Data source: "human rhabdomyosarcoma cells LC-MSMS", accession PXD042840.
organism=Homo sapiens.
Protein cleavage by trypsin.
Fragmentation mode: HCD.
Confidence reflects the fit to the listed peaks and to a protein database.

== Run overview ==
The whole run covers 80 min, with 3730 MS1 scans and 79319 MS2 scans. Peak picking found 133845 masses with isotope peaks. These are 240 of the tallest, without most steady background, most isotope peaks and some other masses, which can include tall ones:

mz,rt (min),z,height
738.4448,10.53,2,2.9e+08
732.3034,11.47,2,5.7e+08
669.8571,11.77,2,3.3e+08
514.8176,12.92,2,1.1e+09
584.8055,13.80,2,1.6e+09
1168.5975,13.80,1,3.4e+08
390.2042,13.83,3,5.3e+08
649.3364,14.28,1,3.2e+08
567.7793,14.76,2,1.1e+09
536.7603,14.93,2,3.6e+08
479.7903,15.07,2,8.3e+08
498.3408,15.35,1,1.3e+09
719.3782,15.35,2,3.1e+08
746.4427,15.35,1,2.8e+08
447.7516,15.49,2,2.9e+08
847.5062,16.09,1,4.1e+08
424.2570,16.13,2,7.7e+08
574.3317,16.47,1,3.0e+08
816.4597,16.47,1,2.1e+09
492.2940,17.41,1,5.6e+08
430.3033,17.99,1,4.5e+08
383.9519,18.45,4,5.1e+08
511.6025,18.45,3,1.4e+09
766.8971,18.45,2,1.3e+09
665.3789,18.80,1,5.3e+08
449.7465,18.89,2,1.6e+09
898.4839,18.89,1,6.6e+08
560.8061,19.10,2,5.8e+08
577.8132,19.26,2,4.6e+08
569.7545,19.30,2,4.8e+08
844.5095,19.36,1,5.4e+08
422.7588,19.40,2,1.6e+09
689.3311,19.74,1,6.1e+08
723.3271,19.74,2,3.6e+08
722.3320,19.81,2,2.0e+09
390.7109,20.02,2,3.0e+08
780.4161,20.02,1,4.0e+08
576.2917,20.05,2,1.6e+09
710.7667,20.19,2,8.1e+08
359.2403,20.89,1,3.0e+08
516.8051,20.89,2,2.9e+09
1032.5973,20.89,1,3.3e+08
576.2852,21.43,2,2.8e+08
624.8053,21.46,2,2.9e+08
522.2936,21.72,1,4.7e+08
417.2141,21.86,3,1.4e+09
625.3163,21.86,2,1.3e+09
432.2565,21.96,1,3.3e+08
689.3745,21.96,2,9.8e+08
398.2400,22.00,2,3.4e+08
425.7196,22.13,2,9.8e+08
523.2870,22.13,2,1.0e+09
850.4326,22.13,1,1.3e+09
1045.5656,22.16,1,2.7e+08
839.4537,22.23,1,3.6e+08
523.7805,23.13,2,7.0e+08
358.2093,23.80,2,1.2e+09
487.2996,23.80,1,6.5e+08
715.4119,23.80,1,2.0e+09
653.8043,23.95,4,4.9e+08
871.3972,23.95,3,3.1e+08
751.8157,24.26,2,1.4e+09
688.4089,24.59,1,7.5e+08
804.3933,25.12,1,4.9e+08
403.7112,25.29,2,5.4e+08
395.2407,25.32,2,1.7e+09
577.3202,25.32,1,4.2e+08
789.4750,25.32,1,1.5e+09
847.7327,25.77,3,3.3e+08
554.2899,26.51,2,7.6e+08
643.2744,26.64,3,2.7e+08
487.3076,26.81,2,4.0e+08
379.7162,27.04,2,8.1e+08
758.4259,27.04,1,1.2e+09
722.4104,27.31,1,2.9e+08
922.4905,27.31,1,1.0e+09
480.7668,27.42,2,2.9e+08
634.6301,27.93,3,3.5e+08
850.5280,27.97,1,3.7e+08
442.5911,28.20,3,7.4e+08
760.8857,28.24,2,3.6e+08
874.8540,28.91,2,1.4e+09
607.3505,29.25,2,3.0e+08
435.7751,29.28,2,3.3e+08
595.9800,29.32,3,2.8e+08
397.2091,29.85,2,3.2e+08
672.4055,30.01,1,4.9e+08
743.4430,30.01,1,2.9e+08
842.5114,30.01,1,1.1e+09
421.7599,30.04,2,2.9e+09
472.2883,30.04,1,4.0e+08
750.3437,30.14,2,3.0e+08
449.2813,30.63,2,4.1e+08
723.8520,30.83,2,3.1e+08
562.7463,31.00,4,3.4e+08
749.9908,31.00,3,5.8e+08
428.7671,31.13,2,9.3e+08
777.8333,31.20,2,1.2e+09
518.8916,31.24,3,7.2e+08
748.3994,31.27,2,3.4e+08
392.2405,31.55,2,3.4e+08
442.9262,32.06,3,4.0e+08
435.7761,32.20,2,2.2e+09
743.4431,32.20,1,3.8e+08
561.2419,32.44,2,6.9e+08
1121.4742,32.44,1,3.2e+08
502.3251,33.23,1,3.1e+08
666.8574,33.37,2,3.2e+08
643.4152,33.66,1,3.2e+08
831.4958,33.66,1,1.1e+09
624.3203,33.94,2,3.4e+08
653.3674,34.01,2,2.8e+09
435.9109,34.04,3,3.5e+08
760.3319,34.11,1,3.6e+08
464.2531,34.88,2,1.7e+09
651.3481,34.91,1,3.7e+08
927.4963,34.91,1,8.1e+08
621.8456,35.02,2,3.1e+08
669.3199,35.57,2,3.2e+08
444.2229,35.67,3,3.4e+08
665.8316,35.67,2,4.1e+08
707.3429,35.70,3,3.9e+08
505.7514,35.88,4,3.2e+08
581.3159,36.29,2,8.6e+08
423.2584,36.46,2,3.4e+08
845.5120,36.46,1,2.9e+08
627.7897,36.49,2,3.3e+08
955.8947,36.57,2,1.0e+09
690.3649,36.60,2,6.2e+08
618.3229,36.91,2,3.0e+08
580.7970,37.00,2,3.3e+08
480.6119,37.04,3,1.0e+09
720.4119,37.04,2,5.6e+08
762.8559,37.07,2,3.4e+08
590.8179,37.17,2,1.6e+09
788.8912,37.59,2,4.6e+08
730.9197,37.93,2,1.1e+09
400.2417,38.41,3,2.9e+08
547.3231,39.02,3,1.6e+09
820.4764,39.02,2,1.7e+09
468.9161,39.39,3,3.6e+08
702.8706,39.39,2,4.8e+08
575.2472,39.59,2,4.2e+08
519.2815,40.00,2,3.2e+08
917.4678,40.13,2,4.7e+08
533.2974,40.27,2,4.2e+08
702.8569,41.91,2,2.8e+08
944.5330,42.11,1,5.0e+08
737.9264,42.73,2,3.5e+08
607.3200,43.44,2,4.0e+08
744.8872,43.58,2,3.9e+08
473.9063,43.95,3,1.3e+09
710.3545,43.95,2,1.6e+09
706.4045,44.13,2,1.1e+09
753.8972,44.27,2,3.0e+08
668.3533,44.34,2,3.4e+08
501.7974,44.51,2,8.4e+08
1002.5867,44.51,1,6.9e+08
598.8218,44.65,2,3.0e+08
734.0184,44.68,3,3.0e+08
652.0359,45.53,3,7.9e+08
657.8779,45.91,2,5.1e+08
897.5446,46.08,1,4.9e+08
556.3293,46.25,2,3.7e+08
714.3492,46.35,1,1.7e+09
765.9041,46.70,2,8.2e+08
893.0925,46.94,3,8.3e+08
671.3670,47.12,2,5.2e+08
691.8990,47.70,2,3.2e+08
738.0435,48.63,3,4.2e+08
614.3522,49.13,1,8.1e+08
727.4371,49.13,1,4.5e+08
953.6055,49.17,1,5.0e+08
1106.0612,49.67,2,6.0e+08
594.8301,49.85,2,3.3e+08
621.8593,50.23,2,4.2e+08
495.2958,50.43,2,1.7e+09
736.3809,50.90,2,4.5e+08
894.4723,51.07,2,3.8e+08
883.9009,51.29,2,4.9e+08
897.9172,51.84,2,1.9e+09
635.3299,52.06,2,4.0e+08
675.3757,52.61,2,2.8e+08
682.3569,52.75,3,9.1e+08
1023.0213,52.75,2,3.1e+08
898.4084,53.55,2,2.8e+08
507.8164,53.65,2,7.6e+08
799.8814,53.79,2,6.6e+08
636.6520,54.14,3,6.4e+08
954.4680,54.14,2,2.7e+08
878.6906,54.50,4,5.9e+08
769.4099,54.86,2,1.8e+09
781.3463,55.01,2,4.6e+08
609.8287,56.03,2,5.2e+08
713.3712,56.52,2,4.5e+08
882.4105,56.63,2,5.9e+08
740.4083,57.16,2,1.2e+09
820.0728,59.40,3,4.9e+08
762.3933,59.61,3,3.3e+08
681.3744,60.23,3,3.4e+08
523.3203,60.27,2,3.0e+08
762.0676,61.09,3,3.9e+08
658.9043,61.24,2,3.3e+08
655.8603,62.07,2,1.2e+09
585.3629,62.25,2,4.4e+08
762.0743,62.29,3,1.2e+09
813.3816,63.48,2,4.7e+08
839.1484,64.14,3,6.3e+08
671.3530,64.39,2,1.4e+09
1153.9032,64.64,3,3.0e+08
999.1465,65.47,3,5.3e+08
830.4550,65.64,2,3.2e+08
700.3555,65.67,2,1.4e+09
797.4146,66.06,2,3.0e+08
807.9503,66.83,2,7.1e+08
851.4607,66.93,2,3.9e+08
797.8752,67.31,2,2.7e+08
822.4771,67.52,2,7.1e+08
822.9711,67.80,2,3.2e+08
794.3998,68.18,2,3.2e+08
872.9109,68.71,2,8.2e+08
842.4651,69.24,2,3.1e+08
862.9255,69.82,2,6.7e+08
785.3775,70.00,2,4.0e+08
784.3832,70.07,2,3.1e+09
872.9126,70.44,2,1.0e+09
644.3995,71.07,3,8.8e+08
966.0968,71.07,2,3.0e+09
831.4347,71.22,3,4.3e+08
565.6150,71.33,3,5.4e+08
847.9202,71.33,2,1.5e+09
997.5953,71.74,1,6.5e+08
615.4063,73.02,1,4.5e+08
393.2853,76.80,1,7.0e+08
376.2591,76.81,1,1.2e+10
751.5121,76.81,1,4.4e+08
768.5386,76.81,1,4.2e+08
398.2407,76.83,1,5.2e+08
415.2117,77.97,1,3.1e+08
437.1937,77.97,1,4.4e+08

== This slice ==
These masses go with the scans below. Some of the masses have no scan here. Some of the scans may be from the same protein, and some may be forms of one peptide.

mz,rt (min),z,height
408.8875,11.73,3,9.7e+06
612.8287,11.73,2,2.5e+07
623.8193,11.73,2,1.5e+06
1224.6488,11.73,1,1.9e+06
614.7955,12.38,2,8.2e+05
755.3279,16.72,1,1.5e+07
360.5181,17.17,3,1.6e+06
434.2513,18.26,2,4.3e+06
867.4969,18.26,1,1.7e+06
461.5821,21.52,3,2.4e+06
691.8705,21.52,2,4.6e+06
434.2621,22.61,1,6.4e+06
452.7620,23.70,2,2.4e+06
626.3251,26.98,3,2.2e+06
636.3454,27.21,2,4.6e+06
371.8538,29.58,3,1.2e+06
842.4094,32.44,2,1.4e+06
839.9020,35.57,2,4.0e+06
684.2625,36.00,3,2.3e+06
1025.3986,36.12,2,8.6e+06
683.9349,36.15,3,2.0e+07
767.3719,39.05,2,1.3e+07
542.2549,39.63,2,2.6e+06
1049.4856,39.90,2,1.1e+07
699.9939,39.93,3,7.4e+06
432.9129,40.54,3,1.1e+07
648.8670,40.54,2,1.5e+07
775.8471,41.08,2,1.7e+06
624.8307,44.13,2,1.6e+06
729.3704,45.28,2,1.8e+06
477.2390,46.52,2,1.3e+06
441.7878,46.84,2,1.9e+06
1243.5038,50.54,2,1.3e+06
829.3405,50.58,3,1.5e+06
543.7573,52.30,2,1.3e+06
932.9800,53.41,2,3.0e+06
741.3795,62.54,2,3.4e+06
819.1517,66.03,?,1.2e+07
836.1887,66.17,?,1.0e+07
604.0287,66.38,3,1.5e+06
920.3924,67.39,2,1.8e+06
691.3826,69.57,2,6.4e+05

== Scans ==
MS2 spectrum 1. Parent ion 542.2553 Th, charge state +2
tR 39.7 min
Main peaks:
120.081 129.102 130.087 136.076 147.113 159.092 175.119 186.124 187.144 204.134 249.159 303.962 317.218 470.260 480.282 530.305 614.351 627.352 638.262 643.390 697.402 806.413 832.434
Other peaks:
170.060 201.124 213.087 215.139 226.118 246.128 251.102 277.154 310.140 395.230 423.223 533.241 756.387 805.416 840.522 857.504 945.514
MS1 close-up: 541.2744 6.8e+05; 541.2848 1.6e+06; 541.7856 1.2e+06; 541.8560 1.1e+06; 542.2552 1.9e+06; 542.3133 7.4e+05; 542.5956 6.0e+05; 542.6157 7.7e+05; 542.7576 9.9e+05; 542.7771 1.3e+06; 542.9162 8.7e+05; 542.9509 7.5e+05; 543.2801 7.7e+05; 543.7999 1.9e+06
Identified fragments: 129.102 -> y1-18, 136.076 -> Y immonium, 204.134 -> y2, 120.081 -> F immonium, 147.113 -> y1, 317.218 -> y3, 480.282 -> y4, 627.352 -> y5, 130.087 -> y1-17, 186.124 -> y2-18, 756.387 -> y6
Candidate: DET[Dehydrated]EFYLGK
Chance of being right: 40%
Other contenders: DE[Dehydrated]TEFYLGK 25%; D[Dehydrated]ETEFYLGK 20%
These differ only in where the modification sits.

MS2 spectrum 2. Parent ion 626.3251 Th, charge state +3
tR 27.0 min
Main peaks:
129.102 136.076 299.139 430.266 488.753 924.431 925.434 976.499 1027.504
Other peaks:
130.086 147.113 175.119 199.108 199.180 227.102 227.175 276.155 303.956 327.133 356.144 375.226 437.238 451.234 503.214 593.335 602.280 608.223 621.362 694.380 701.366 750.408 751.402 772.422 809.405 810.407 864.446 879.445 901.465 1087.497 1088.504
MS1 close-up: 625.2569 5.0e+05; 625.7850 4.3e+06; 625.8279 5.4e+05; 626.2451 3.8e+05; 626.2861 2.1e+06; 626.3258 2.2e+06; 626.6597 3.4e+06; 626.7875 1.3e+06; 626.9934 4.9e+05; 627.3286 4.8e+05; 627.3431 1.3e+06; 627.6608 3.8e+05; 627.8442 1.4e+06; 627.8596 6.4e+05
Identified fragments: 488.753 -> y8^2+, 976.499 -> y8, 129.102 -> y1-18, 1088.504 -> y9-17, 901.465 -> b8, 147.113 -> y1, 750.408 -> y6, 879.445 -> y7, 375.226 -> y3, 602.280 -> int. PEEFV, 621.362 -> y5, 772.422 -> b7, 451.234 -> b8^2+, 276.155 -> y2, 199.108 -> b2-17, 503.214 -> int. PEEF, 130.086 -> y1-17, 356.144 -> int. EPE
Candidate: SKKVEEAEPEEFVVEK
Chance of being right: 99%
Likely interfering peptide: YYDDTYPSVK (2+), giving 327.133 -> b2, 430.266 -> y4, 694.380 -> y6, 809.405 -> y7, 924.431 -> y8, 1087.497 -> y9

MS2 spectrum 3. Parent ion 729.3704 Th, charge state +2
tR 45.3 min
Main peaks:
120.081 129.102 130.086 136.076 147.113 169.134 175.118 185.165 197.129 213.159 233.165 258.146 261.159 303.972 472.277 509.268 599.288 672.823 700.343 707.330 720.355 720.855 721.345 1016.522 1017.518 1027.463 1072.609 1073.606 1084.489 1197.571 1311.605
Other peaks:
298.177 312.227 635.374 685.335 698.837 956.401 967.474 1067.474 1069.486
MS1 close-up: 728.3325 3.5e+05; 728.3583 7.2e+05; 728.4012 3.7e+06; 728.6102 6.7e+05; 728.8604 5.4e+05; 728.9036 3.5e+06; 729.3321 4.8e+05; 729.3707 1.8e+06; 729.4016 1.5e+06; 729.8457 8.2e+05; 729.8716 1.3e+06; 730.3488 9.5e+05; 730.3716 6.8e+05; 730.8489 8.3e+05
Identified fragments: 233.165 -> a2, 261.159 -> b2, 1084.489 -> y10, 120.081 -> F immonium, 1197.571 -> y11, 129.102 -> y1-18, 147.113 -> y1, 599.288 -> y11^2+, 672.823 -> y12^2+, 720.855 -> parent-17^2+, 720.355 -> parent-18^2+, 130.086 -> y1-17, 1311.605 -> b12, 258.146 -> y2-18, 1027.463 -> y9
Candidate: LFIGGLNTETNEK and a sodium ion in place of a proton (+21.982 Da), position not fixed by the fragments
Chance of being right: 90%

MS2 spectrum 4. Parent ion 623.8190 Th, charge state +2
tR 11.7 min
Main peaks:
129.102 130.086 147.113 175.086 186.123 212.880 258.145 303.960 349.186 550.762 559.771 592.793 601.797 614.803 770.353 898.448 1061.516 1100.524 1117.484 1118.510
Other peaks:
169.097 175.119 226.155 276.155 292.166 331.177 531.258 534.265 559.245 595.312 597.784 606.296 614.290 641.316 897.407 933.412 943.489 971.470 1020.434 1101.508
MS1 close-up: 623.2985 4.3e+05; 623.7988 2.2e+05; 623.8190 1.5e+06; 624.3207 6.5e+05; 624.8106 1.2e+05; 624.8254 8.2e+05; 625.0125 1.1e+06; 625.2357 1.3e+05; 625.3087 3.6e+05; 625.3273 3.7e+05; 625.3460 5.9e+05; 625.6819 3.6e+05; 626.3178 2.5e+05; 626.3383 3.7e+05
Identified fragments: 129.102 -> y1-18, 1061.516 -> y8, 147.113 -> y1, 186.123 -> b2, 1100.524 -> b9, 898.448 -> y7, 349.186 -> b3, 770.353 -> y6, 258.145 -> y2-18, 130.086 -> y1-17, 550.762 -> b9^2+, 331.177 -> b3-18, 276.155 -> y2, 531.258 -> y8^2+, 169.097 -> b2-17, 943.489 -> a8, 641.316 -> y5, 971.470 -> b8, 292.166 -> int. KY, 595.312 -> y9^2+
Candidate: GKYKEETIEK and a sodium ion in place of a proton (+21.982 Da), position not fixed by the fragments
Chance of being right: 90%

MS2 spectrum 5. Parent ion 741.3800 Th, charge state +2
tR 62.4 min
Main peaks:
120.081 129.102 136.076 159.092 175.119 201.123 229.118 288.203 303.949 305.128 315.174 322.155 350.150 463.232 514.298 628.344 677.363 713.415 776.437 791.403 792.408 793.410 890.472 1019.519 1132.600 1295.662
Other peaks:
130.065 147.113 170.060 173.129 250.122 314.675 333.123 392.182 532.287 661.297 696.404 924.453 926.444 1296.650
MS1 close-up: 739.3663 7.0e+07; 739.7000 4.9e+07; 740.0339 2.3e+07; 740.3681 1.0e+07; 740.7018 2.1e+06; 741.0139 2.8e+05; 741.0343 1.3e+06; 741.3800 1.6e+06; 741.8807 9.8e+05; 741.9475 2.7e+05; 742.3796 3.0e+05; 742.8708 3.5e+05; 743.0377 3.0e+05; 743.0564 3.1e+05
Identified fragments: 322.155 -> a2, 136.076 -> Y immonium, 1132.600 -> y9, 677.363 -> y5, 1019.519 -> y8, 350.150 -> b2, 890.472 -> y7, 159.092 -> W immonium, 514.298 -> y4, 175.119 -> y1, 288.203 -> y2, 776.437 -> y6, 1295.662 -> y10, 463.232 -> b3
Candidate: WYLENVYPELR
Chance of being right: 99%

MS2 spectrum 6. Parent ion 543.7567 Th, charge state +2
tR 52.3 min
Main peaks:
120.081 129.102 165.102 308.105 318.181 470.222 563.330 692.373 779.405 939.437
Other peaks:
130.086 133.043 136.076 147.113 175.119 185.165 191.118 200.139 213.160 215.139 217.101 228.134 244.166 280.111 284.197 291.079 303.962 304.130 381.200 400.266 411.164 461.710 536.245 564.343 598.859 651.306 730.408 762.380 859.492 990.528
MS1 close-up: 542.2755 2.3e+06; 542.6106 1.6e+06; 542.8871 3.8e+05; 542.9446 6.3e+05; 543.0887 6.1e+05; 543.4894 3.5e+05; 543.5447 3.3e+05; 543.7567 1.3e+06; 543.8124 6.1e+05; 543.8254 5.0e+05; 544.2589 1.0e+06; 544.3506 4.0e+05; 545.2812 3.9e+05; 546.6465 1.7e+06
Identified fragments: no assignments
Candidate: not identified

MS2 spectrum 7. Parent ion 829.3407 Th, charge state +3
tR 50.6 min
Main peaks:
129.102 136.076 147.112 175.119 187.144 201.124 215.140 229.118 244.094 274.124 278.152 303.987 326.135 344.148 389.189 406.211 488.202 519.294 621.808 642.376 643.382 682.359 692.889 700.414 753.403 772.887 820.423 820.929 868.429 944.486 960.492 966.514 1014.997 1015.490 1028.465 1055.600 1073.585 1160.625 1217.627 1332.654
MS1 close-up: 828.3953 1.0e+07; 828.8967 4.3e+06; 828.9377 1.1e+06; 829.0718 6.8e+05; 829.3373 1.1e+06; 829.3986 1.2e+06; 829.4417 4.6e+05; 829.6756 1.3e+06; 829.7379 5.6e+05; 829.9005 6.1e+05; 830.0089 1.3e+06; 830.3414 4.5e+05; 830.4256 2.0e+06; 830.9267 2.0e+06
Identified fragments: 187.144 -> a2, 278.152 -> y2, 682.359 -> y5, 136.076 -> Y immonium, 519.294 -> y4, 868.429 -> y7, 406.211 -> y3, 129.102 -> y1-18, 147.112 -> y1, 389.189 -> y3-17, 753.403 -> y6, 215.140 -> b2, 1028.465 -> y8
Candidate: TIDQFEYDGC[Carbamidomethyl]DNC[Carbamidomethyl]DAYLQMK
Chance of being right: 90%

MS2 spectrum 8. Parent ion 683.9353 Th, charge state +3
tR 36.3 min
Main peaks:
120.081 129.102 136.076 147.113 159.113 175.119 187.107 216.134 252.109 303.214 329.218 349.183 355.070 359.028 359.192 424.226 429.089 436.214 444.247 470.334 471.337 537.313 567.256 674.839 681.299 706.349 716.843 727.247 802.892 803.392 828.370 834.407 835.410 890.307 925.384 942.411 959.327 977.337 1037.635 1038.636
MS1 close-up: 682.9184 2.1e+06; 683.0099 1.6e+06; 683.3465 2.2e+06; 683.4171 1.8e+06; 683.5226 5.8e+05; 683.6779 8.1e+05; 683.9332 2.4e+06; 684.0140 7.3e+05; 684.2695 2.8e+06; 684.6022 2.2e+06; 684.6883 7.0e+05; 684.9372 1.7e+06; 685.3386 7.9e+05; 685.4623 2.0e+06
Identified fragments: 136.076 -> Y immonium, 681.299 -> y6, 436.214 -> y4, 567.256 -> y5, 120.081 -> F immonium, 942.411 -> y8, 828.370 -> y7, 727.247 -> b8, 175.119 -> y1, 977.337 -> b10, 890.307 -> b9, 959.327 -> b10-18, 349.183 -> y3, 252.109 -> b3, 925.384 -> y8-17
Candidate: GGHMDDGGYSMNFNMSSSR
Chance of being right: 99%

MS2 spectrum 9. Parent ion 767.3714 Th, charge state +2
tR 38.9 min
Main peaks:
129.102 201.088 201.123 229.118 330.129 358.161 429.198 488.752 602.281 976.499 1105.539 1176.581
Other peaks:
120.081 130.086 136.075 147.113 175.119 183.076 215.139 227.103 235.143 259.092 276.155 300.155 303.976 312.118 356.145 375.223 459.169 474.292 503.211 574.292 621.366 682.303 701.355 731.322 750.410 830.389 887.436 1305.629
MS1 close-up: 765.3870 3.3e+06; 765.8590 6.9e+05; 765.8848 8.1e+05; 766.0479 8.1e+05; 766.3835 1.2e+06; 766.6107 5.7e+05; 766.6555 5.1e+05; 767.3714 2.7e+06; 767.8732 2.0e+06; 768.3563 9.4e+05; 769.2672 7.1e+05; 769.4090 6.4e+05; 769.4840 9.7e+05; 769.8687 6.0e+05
Relative to scan 2, the neutral mass is about 343.23 Da lighter. The peaks in common include that scan's y1, y2, y3, y5, y6, y8 and y8^2+. Shifted by that mass: scan 2's b7 to 429.198 (b4 here).
Identified fragments: 976.499 -> y8, 229.118 -> b2, 201.123 -> a2, 358.161 -> b3, 488.752 -> y8^2+, 429.198 -> b4, 1176.581 -> y10, 129.102 -> y1-18, 201.088 -> int. EA, 602.281 -> int. PEEFV, 330.129 -> int. EEA, 1105.539 -> y9, 312.118 -> int. EEA-18, 1305.629 -> y11, 375.223 -> y3, 356.145 -> int. EPE, 701.355 -> int. PEEFVV, 259.092 -> int. EE, 503.211 -> int. PEEF, 621.366 -> y5, 147.113 -> y1, 750.410 -> y6, 474.292 -> y4, 183.076 -> int. EA-18, 120.081 -> F immonium, 459.169 -> int. EEAE, 276.155 -> y2, 130.086 -> y1-17, 227.103 -> int. EP
Candidate: VEEAEPEEFVVEK
Chance of being right: 99%

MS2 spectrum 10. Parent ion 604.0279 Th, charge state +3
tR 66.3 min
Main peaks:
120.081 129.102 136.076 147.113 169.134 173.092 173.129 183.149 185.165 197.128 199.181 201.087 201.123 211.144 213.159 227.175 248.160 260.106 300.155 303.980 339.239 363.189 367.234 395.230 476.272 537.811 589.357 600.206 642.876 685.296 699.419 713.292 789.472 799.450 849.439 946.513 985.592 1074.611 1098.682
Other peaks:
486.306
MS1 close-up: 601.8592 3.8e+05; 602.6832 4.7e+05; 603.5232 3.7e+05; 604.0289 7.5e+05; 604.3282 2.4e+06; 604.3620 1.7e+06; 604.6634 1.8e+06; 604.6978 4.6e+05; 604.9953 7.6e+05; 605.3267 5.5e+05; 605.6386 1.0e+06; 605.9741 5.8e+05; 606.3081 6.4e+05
Identified fragments: 642.876 -> y11^2+, 129.102 -> y1-18, 799.450 -> y7, 201.087 -> b2, 300.155 -> b3, 120.081 -> F immonium, 946.513 -> y8, 699.419 -> y12^2+, 1074.611 -> y9, 537.811 -> y9^2+, 173.092 -> a2, 395.230 -> b4-18, 147.113 -> y1, 339.239 -> int. PIK, 486.306 -> int. PIKF
Candidate: EAVILPIKFPHLFTGK
Chance of being right: 99%

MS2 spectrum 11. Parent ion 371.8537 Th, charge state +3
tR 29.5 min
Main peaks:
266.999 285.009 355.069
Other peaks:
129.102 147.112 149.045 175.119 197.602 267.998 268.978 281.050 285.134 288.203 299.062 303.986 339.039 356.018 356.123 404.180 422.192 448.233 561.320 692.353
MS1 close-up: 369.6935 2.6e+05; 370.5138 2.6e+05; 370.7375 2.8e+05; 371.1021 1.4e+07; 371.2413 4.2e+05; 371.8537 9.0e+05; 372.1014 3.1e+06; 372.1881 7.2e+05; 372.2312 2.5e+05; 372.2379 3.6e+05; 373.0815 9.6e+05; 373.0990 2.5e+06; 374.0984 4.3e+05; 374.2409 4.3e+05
Identified fragments: 448.233 -> y3, 404.180 -> b3-18, 175.119 -> y1, 561.320 -> y4, 422.192 -> b3, 285.134 -> b2, 692.353 -> y5, 288.203 -> y2
Candidate: HFHMIC[Carbamidomethyl]IR
Chance of being right: 90%

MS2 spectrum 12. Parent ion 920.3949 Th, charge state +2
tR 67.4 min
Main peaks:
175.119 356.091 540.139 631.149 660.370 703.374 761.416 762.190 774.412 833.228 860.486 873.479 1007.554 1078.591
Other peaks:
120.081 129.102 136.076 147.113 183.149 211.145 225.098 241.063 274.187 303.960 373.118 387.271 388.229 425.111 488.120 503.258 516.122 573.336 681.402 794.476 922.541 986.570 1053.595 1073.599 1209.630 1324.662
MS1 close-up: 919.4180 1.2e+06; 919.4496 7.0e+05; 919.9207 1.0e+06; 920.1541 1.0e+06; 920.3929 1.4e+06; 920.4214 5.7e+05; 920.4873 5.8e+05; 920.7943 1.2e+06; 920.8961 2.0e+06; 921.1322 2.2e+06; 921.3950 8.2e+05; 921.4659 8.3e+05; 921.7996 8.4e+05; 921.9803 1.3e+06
Identified fragments: 631.149 -> b5, 761.416 -> y7, 1007.554 -> y9, 860.486 -> y8, 1078.591 -> y10, 762.190 -> b6, 175.119 -> y1, 356.091 -> b3, 833.228 -> b7, 660.370 -> y6, 573.336 -> y5, 1209.630 -> y11, 387.271 -> y3, 120.081 -> F immonium, 373.118 -> int. PDC[Carbamidomethyl], 274.187 -> y2, 516.122 -> b4, 1324.662 -> y12, 241.063 -> b2
Candidate: C[Pyro-carbamidomethyl]PDC[Carbamidomethyl]DMAFVTSGELVR
Chance of being right: 75%

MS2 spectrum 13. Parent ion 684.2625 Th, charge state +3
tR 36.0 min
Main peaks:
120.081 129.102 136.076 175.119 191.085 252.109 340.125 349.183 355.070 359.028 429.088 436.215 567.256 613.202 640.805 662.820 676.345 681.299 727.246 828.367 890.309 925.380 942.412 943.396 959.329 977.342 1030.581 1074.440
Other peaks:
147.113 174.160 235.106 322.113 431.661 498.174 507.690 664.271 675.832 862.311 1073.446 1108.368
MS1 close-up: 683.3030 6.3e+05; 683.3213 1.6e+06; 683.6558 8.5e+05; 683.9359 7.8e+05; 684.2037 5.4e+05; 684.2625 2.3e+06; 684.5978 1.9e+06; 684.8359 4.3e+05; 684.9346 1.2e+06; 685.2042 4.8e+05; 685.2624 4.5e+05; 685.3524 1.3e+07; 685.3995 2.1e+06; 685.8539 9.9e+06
Against scan 8, this peptide measures about 0.98 Da heavier. The peaks in common include that scan's b9, b10, y1, y3, y4, y5, y6 and y7. Moved by the same mass: scan 8's y8 to 943.396.
Identified fragments: 681.299 -> y6, 136.076 -> Y immonium, 436.215 -> y4, 943.396 -> y8, 567.256 -> y5, 828.367 -> y7, 727.246 -> b8, 120.081 -> F immonium, 890.309 -> b9, 977.342 -> b10, 959.329 -> b10-18, 252.109 -> b3, 175.119 -> y1, 925.380 -> y8-18, 349.183 -> y3, 613.202 -> b6, 1074.440 -> y9, 862.311 -> a9, 664.271 -> y6-17, 498.174 -> b5
Candidate: GGHMDDGGYSMN[Deamidated]FNMSSSR
Chance of being right: 85%
Other contenders: GGHMDDGGYSMNFNMSSSR picked at isotope +1 10%
The 1 Da shift has two readings: isotope or deamidation.

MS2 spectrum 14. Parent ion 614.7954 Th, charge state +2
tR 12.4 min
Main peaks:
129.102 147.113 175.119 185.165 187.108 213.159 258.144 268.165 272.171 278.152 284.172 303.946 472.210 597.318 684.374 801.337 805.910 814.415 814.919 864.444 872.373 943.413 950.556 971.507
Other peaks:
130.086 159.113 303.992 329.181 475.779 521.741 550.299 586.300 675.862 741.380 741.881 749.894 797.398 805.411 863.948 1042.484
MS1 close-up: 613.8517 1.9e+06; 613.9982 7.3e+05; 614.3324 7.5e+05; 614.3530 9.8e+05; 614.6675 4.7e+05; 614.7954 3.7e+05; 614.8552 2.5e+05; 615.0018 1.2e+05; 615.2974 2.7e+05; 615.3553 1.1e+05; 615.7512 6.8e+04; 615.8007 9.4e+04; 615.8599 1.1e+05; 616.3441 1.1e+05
Identified fragments: 129.102 -> y1-18, 943.413 -> y9, 801.337 -> y7, 872.373 -> y8, 268.165 -> b3-18, 187.108 -> b2, 147.113 -> y1, 284.172 -> y2, 258.144 -> int. SVA, 472.210 -> y9^2+, 159.113 -> a2, 130.086 -> y1-17, 1042.484 -> y10, 329.181 -> int. SVAA, 521.741 -> y10^2+
Candidate: VSVAAGSEEDHK
Chance of being right: 99%

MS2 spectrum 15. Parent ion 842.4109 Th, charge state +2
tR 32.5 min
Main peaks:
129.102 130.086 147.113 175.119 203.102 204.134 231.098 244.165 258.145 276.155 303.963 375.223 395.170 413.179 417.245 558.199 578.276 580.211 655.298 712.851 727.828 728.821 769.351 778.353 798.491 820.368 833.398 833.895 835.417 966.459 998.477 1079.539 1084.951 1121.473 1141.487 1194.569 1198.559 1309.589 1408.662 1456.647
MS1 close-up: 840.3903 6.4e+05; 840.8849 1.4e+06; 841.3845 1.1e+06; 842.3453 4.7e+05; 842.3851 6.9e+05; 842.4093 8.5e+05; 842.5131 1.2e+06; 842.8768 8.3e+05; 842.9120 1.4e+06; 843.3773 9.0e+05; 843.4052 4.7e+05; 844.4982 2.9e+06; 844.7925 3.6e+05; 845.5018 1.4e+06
Relative to scan 9, the neutral mass is about 150.08 Da heavier. The peaks in common include that scan's y1, y2 and y3.
Identified fragments: 129.102 -> y1-18, 833.895 -> parent-17^2+, 147.113 -> y1, 276.155 -> y2, 1456.647 -> y12, 998.477 -> y8, 258.145 -> y2-18, 833.398 -> parent-18^2+, 375.223 -> y3, 778.353 -> y13^2+, 1309.589 -> b11, 1408.662 -> b12, 655.298 -> b11^2+, 130.086 -> y1-17, 769.351 -> b13^2+, 1198.559 -> y10, 728.821 -> y12^2+
Candidate: KVEEAEPEEFVVEK with a sodium ion in place of a proton (+21.982 Da); the site is not settled
Chance of being right: 90%

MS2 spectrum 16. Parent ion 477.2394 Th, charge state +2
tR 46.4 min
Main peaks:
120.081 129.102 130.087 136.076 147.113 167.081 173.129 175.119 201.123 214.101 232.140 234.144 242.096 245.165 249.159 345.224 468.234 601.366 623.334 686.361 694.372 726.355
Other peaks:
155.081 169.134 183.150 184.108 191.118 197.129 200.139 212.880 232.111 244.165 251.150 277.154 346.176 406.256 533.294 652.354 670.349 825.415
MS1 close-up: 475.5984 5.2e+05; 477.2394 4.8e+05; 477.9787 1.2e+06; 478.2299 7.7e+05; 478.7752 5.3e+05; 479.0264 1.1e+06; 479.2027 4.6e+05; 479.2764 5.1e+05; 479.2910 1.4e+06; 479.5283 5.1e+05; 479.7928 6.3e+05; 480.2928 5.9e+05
Identified fragments: 120.081 -> F immonium, 694.372 -> y6, 468.234 -> parent-18^2+, 623.334 -> y5, 175.119 -> y1, 345.224 -> y3, 232.140 -> y2, 242.096 -> b2-18, 232.111 -> a2, 825.415 -> y7
Candidate: QMAFMLGR
Chance of being right: 99%

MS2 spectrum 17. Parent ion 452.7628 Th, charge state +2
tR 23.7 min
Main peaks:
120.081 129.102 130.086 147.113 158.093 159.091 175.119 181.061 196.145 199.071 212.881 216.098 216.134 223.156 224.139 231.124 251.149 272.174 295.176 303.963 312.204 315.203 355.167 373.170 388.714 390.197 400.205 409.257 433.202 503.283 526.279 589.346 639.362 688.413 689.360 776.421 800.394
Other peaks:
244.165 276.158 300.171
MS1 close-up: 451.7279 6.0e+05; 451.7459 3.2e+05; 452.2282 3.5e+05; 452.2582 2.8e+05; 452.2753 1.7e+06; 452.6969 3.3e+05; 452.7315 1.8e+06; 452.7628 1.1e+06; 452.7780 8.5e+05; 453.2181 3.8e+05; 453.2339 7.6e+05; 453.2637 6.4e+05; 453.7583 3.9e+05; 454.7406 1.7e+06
Identified fragments: 639.362 -> y5, 388.714 -> y6^2+, 526.279 -> y4, 175.119 -> y1, 776.421 -> y6, 158.093 -> y1-17, 120.081 -> F immonium
Candidate: KHLGFFR
Chance of being right: 95%

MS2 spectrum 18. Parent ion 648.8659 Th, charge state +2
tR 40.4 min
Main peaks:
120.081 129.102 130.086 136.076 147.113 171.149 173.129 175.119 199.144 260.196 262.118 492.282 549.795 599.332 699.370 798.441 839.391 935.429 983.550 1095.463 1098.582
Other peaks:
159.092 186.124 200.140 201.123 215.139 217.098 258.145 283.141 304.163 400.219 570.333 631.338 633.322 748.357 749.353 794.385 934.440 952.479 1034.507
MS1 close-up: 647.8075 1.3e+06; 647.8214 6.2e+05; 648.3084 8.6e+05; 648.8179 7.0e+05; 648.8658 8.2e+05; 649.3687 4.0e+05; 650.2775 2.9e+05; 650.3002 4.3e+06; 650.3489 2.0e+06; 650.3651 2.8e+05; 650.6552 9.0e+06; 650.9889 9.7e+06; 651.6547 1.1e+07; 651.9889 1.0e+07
Identified fragments: 171.149 -> a2, 1098.582 -> y9, 549.795 -> y9^2+, 120.081 -> F immonium, 129.102 -> y1-18, 147.113 -> y1, 599.332 -> y10^2+, 798.441 -> y6, 492.282 -> y8^2+, 130.086 -> y1-17, 199.144 -> b2, 136.076 -> Y immonium, 699.370 -> y5, 260.196 -> y2, 983.550 -> y8, 570.333 -> y4, 186.124 -> int. GK, 400.219 -> int. VN[Deamidated]GK
Candidate: VVN[Deamidated]GKVEYFLK
Chance of being right: 99%

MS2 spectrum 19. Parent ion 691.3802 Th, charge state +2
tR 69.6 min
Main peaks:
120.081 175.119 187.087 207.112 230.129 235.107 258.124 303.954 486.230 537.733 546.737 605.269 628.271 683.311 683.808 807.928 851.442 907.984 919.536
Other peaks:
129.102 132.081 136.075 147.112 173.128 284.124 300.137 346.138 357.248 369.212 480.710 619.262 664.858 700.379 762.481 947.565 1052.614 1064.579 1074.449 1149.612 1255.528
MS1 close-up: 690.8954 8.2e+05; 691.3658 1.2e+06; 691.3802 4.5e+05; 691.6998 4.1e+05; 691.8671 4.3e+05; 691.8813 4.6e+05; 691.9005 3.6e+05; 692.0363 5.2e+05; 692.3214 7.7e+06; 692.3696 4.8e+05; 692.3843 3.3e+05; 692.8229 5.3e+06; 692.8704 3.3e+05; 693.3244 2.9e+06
Identified fragments: 175.119 -> y1, 919.536 -> y8, 235.107 -> a2, 120.081 -> F immonium, 346.138 -> b3-18
Candidate: DFTVSGNLLFIR
Chance of being right: 60%

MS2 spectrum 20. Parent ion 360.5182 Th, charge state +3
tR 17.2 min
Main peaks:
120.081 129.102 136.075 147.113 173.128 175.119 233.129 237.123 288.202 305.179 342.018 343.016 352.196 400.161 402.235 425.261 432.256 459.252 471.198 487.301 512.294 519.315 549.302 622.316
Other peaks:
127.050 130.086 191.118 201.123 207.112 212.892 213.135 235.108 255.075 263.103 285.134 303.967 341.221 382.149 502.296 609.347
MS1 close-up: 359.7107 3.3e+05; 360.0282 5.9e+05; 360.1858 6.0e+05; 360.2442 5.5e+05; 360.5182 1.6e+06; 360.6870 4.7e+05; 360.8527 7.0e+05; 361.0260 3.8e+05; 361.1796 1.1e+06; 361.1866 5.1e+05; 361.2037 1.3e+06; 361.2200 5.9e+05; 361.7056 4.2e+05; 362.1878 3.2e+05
Identified fragments: 175.119 -> y1, 120.081 -> F immonium, 471.198 -> b4, 512.294 -> y4, 288.202 -> y2, 305.179 -> y5^2+, 425.261 -> y3, 400.161 -> b3, 609.347 -> y5, 382.149 -> b3-18, 213.135 -> y3^2+, 285.134 -> b2
Candidate: HFN[Deamidated]APSHIR
Chance of being right: 99%

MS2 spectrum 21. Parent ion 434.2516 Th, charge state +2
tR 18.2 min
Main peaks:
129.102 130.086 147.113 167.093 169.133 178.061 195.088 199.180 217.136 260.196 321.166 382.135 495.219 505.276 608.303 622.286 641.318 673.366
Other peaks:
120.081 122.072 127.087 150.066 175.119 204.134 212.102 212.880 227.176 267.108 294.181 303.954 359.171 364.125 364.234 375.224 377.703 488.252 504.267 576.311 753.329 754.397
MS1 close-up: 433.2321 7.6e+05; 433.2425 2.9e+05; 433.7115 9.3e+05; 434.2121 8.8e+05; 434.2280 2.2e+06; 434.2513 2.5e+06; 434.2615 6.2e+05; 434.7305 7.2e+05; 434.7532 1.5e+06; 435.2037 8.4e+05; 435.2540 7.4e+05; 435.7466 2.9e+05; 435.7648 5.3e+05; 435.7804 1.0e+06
Identified fragments: 260.196 -> y2, 129.102 -> y1-18, 147.113 -> y1, 608.303 -> b5, 130.086 -> y1-17, 364.234 -> b3, 504.267 -> y4, 375.224 -> y3
Candidate: HLIEDLK
Chance of being right: 90%

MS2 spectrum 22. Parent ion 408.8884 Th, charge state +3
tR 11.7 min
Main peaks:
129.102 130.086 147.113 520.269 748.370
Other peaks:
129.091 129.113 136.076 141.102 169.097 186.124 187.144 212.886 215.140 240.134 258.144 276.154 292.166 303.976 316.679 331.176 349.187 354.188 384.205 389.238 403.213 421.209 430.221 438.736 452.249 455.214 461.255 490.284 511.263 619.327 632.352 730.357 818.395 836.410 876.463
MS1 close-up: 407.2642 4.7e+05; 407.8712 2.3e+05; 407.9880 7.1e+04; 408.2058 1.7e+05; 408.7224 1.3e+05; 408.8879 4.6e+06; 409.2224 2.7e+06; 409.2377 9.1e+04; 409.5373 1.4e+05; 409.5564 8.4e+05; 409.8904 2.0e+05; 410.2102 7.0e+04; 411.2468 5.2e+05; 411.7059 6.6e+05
Compared with scan 4, this peptide measures about 21.98 Da lighter. Shared peaks include scan 4's b2, b3, y1 and y2. Shifted by that mass, divided by the ion's charge: that scan's y5 to 619.327, y6 to 748.370, y7 to 876.463, y8^2+ to 520.269.
Identified fragments: 129.102 -> y1-18, 520.269 -> y8^2+, 748.370 -> y6, 147.113 -> y1, 130.086 -> y1-17, 258.144 -> y2-18, 186.124 -> b2, 136.076 -> Y immonium, 276.154 -> y2, 490.284 -> y4, 619.327 -> y5, 438.736 -> y7^2+, 292.166 -> int. KY, 389.238 -> y3, 403.213 -> parent-17^3+, 876.463 -> y7, 730.357 -> y6-18, 421.209 -> int. YKE, 169.097 -> b2-17, 836.410 -> b7, 511.263 -> y8-18^2+, 349.187 -> b3, 331.176 -> b3-18, 818.395 -> b7-18, 187.144 -> int. TI-28, 215.140 -> int. TI, 430.221 -> y7-17^2+
Candidate: GKYKEETIEK
Chance of being right: 99%

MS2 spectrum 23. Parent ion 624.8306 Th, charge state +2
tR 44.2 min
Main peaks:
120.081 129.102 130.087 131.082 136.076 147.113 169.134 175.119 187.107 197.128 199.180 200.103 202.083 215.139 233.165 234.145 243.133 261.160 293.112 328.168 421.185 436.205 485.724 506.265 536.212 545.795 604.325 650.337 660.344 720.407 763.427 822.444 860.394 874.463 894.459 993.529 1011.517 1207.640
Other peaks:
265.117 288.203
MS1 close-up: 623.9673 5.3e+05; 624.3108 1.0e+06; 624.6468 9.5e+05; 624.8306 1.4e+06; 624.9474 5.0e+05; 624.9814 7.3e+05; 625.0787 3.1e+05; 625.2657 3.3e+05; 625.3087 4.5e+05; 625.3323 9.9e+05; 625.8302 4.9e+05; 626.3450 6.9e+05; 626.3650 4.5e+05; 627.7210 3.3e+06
Identified fragments: 129.102 -> y1-18, 894.459 -> y8, 147.113 -> y1, 545.795 -> y10^2+, 763.427 -> y7, 650.337 -> y6, 234.145 -> y2, 993.529 -> y9, 328.168 -> int. PVM, 130.087 -> y1-17, 436.205 -> y4, 131.082 -> a2
Candidate: SAPVMLTLSDSK
Chance of being right: 99%

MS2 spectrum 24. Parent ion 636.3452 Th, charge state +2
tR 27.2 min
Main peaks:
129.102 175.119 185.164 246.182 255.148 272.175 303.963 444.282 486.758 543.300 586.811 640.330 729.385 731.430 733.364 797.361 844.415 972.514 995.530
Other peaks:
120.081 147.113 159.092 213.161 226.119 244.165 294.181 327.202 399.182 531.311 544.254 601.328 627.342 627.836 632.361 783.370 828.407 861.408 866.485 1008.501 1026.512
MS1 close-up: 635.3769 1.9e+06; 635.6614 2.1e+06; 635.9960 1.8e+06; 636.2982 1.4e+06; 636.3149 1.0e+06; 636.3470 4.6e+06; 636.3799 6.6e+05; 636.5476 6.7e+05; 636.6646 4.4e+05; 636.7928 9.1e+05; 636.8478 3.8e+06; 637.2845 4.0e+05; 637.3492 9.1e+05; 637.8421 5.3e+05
Identified fragments: 246.182 -> y2, 640.330 -> b6, 444.282 -> y4, 731.430 -> y7, 632.361 -> y6, 627.836 -> parent-17^2+, 327.202 -> int. PTK, 627.342 -> parent-18^2+, 1026.512 -> b10, 828.407 -> b8, 1008.501 -> b10-18, 531.311 -> y5
Candidate: Q[Ammonia-loss]SVDKVTSPTKV
Chance of being right: 35%

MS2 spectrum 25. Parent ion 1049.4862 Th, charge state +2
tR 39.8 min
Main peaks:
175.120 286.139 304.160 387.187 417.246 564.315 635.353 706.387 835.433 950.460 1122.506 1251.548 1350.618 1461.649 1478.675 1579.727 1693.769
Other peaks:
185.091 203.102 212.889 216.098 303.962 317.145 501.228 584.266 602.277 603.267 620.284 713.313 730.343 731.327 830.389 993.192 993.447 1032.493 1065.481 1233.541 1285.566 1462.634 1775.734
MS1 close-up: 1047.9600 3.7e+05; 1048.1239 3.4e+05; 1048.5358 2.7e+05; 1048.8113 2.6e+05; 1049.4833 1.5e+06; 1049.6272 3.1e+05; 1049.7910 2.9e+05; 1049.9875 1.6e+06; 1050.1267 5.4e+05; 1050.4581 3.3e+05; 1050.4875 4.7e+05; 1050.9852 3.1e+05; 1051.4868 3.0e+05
Identified fragments: 1251.548 -> y11, 1122.506 -> y10, 1350.618 -> y12, 417.246 -> y3, 1478.675 -> y13, 564.315 -> y4, 1579.727 -> y14, 175.120 -> y1, 950.460 -> y8, 635.353 -> y5, 387.187 -> b4-18, 835.433 -> y7, 286.139 -> b3-18, 1461.649 -> y13-17, 1693.769 -> y15, 304.160 -> y2, 706.387 -> y6, 203.102 -> b2, 185.091 -> b2-18, 1233.541 -> y11-18, 317.145 -> int. TTN, 603.267 -> b6-17, 830.389 -> b8-17, 620.284 -> b6, 1065.481 -> y9, 602.277 -> b6-18, 501.228 -> b5-18, 731.327 -> b7-17, 216.098 -> int. TN, 730.343 -> b7-18
Candidate: TTTTNTQVEGDDEAAFLER
Chance of being right: 99%

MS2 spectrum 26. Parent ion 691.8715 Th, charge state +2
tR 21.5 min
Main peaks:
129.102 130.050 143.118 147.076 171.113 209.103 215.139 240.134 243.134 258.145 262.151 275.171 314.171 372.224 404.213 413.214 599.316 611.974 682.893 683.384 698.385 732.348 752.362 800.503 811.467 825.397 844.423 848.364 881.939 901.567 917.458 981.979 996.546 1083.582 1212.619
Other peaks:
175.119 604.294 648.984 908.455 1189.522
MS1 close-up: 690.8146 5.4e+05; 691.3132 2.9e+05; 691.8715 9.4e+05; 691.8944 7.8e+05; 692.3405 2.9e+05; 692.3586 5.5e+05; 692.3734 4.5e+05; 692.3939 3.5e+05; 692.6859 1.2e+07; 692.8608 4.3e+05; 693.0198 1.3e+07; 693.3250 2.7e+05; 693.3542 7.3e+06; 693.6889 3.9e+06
Identified fragments: 129.102 -> y1-18, 143.118 -> a2, 171.113 -> b2, 599.316 -> y5, 698.385 -> y6, 1083.582 -> y10, 413.214 -> y3, 1212.619 -> y11, 811.467 -> y7, 996.546 -> y9, 258.145 -> y2-18
Candidate: AVESGQLVSVHEK
Chance of being right: 99%

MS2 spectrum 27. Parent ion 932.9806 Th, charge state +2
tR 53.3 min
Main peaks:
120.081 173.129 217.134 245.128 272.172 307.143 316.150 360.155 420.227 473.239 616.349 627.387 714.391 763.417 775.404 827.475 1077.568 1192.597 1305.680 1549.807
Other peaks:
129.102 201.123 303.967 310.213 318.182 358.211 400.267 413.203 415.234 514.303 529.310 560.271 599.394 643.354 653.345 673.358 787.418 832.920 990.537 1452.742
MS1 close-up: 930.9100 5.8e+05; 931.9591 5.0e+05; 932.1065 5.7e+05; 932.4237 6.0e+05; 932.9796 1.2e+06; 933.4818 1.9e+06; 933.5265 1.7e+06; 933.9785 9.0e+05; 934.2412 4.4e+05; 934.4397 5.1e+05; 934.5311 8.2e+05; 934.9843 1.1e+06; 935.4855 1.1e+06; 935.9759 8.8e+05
Identified fragments: 1192.597 -> y10, 473.239 -> b4, 1305.680 -> y11, 560.271 -> b5, 653.345 -> y11^2+, 529.310 -> y4, 673.358 -> b6
Candidate: LVMESICIMKGMKPER
Chance of being right: 65%

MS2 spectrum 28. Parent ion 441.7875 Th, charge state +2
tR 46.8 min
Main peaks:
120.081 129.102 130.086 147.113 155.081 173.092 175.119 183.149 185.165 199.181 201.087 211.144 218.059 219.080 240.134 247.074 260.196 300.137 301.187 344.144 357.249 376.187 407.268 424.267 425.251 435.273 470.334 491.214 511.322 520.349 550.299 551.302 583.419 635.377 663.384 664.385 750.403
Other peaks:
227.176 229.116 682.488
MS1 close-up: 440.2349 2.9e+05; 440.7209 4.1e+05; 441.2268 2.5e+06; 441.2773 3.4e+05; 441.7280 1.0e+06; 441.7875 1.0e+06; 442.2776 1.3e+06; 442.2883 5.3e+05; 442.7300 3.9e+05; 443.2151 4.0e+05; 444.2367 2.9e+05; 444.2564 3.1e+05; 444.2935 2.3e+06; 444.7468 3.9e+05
Identified fragments: 357.249 -> y3, 470.334 -> y4, 147.113 -> y1, 129.102 -> y1-18, 260.196 -> y2, 583.419 -> y5, 130.086 -> y1-17, 173.092 -> a2, 201.087 -> b2, 682.488 -> y6
Candidate: EAVILPIK
Chance of being right: 99%

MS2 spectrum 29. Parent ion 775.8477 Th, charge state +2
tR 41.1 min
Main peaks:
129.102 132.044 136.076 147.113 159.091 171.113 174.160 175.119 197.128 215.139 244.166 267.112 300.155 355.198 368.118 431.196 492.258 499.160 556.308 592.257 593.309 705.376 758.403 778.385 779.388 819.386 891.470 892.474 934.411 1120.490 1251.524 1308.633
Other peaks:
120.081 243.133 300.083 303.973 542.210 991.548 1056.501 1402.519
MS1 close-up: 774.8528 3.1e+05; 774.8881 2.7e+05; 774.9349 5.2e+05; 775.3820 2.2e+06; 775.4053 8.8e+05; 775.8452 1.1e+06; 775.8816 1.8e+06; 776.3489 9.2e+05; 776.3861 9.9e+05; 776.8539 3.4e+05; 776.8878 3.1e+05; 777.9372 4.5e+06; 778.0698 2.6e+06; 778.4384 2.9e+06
Identified fragments: 934.411 -> y8, 300.155 -> b3, 1120.490 -> y9, 129.102 -> y1-18, 171.113 -> b2, 819.386 -> y7, 159.091 -> W immonium, 147.113 -> y1, 592.257 -> y5, 431.196 -> b4, 1251.524 -> y10
Candidate: LGEMWN[Deamidated]NLNDSEK
Chance of being right: 95%

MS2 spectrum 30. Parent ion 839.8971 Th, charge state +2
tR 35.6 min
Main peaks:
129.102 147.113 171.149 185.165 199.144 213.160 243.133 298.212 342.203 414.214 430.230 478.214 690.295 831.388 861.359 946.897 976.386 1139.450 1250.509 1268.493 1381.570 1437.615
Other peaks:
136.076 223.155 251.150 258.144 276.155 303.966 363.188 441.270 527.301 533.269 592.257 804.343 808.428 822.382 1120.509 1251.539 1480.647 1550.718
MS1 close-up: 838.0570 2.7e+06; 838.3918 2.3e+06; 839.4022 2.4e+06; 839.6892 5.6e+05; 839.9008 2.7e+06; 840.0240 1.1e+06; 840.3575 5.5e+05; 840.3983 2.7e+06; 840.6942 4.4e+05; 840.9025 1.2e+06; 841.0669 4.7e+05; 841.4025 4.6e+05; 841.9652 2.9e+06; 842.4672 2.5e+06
Relative to scan 29, this peptide measures about 128.10 Da heavier. The peaks in common include scan 29's y1, y5, y9 and y10.
Identified fragments: 129.102 -> y1-18, 831.388 -> parent-17^2+, 147.113 -> y1, 1437.615 -> y12, 478.214 -> y4, 1120.509 -> y9, 276.155 -> y2, 363.188 -> y3, 1251.539 -> y10, 258.144 -> y2-18, 592.257 -> y5
Candidate: KLGEMWN[Deamidated]NLNDSEK
Chance of being right: 50%
Other contenders: KLGEMWNN[Deamidated]LNDSEK 40%
These differ only in where the modification sits.

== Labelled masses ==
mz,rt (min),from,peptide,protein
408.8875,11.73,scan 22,GKYKEETIEK,RPL26
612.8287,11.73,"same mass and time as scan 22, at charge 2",GKYKEETIEK,RPL26
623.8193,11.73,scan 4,"GKYKEETIEK, carrying a sodium ion in place of a proton (+21.982 Da) at an undetermined site",RPL26
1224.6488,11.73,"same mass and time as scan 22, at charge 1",GKYKEETIEK,RPL26
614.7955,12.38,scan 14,VSVAAGSEEDHK,POLR1E
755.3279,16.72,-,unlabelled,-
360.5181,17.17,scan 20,HFN[Deamidated]APSHIR,RPL26
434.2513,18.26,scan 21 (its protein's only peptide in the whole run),HLIEDLK,CNTLN (rests on one peptide)
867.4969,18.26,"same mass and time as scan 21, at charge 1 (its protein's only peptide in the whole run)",HLIEDLK,CNTLN (rests on one peptide)
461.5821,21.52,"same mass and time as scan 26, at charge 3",AVESGQLVSVHEK,UTP23
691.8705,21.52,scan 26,AVESGQLVSVHEK,UTP23
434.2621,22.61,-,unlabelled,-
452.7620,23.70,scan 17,KHLGFFR,UTP23
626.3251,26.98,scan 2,SKKVEEAEPEEFVVEK,CBX3
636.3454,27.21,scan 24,Q[Ammonia-loss]SVDKVTSPTKV (only a guess),"CALD1, if the peptide is right"
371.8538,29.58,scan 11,HFHMIC[Carbamidomethyl]IR,MRGBP
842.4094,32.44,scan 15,KVEEAEPEEFVVEK with a sodium ion in place of a proton (+21.982 Da) (unlocalised),CBX3
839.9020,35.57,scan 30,KLGEMWN[Deamidated]NLNDSEK (site uncertain),HMGB3
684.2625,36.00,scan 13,GGHMDDGGYSMN[Deamidated]FNMSSSR,RBMX (or a close relative)
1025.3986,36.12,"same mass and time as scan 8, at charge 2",GGHMDDGGYSMNFNMSSSR,RBMX (or a close relative)
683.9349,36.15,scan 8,GGHMDDGGYSMNFNMSSSR,RBMX (or a close relative)
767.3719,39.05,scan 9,VEEAEPEEFVVEK,CBX3
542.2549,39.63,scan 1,DET[Dehydrated]EFYLGK (site uncertain),RPL35A
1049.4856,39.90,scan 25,TTTTNTQVEGDDEAAFLER,CALD1
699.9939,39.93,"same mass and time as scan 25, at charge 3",TTTTNTQVEGDDEAAFLER,CALD1
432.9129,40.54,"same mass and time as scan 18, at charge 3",VVN[Deamidated]GKVEYFLK,CBX3
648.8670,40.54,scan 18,VVN[Deamidated]GKVEYFLK,CBX3
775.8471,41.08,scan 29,LGEMWN[Deamidated]NLNDSEK,HMGB3
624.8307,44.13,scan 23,SAPVMLTLSDSK,RBBP5
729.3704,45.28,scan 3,"LFIGGLNTETNEK, carrying a sodium ion in place of a proton (+21.982 Da) at an undetermined site",RBMX (or a close relative)
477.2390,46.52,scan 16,QMAFMLGR,PSMD2
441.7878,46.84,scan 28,EAVILPIK,VPS4B (or a close relative)
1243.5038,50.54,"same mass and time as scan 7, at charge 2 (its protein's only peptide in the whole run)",TIDQFEYDGC[Carbamidomethyl]DNC[Carbamidomethyl]DAYLQMK,SUPT4H1 (rests on one peptide)
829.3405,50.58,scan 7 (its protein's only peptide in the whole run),TIDQFEYDGC[Carbamidomethyl]DNC[Carbamidomethyl]DAYLQMK,SUPT4H1 (rests on one peptide)
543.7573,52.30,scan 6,unlabelled,-
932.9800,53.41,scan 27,LVMESICIMKGMKPER (uncertain),"DNAH3, if the peptide is right"
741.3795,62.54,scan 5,WYLENVYPELR,GALNT2
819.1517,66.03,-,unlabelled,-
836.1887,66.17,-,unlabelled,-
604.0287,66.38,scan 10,EAVILPIKFPHLFTGK,VPS4B (or a close relative)
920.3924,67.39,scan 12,C[Pyro-carbamidomethyl]PDC[Carbamidomethyl]DMAFVTSGELVR (uncertain),"CTCF, if the peptide is right"
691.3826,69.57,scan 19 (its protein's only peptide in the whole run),DFTVSGNLLFIR (uncertain),"CTAG2, if the peptide is right (rests on one peptide)"

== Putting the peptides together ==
- Scans 2, 9, 15 and 18: 4 peptides of Chromobox protein homolog 3 (CBX3, Q13185). These scans cover residues 19-34 and 40-50 of its 183 residues.
- Scans 3, 8 and 13: 2 peptides of RNA-binding motif protein, X chromosome (RBMX, P38159). These scans cover residues 10-22 and 126-144 of its 391 residues. Each could also come from a close relative.
- Scans 4, 20 and 22: 2 peptides of Large ribosomal subunit protein uL24 (RPL26, P61254). These scans cover residues 18-26 and 133-142 of its 145 residues.
- Scans 10 and 28: 2 peptides of Vacuolar protein sorting-associated protein 4B (VPS4B, O75351). These scans cover residues 148-163 of its 444 residues. Each could also come from a close relative.
- Scans 17 and 26: 2 peptides of rRNA-processing protein UTP23 homolog (UTP23, Q9BRU9). These scans cover residues 11-17 and 160-172 of its 249 residues.
- Scans 29 and 30: 2 peptides of High mobility group protein B3 (HMGB3, O15347). These scans cover residues 126-139 of its 200 residues.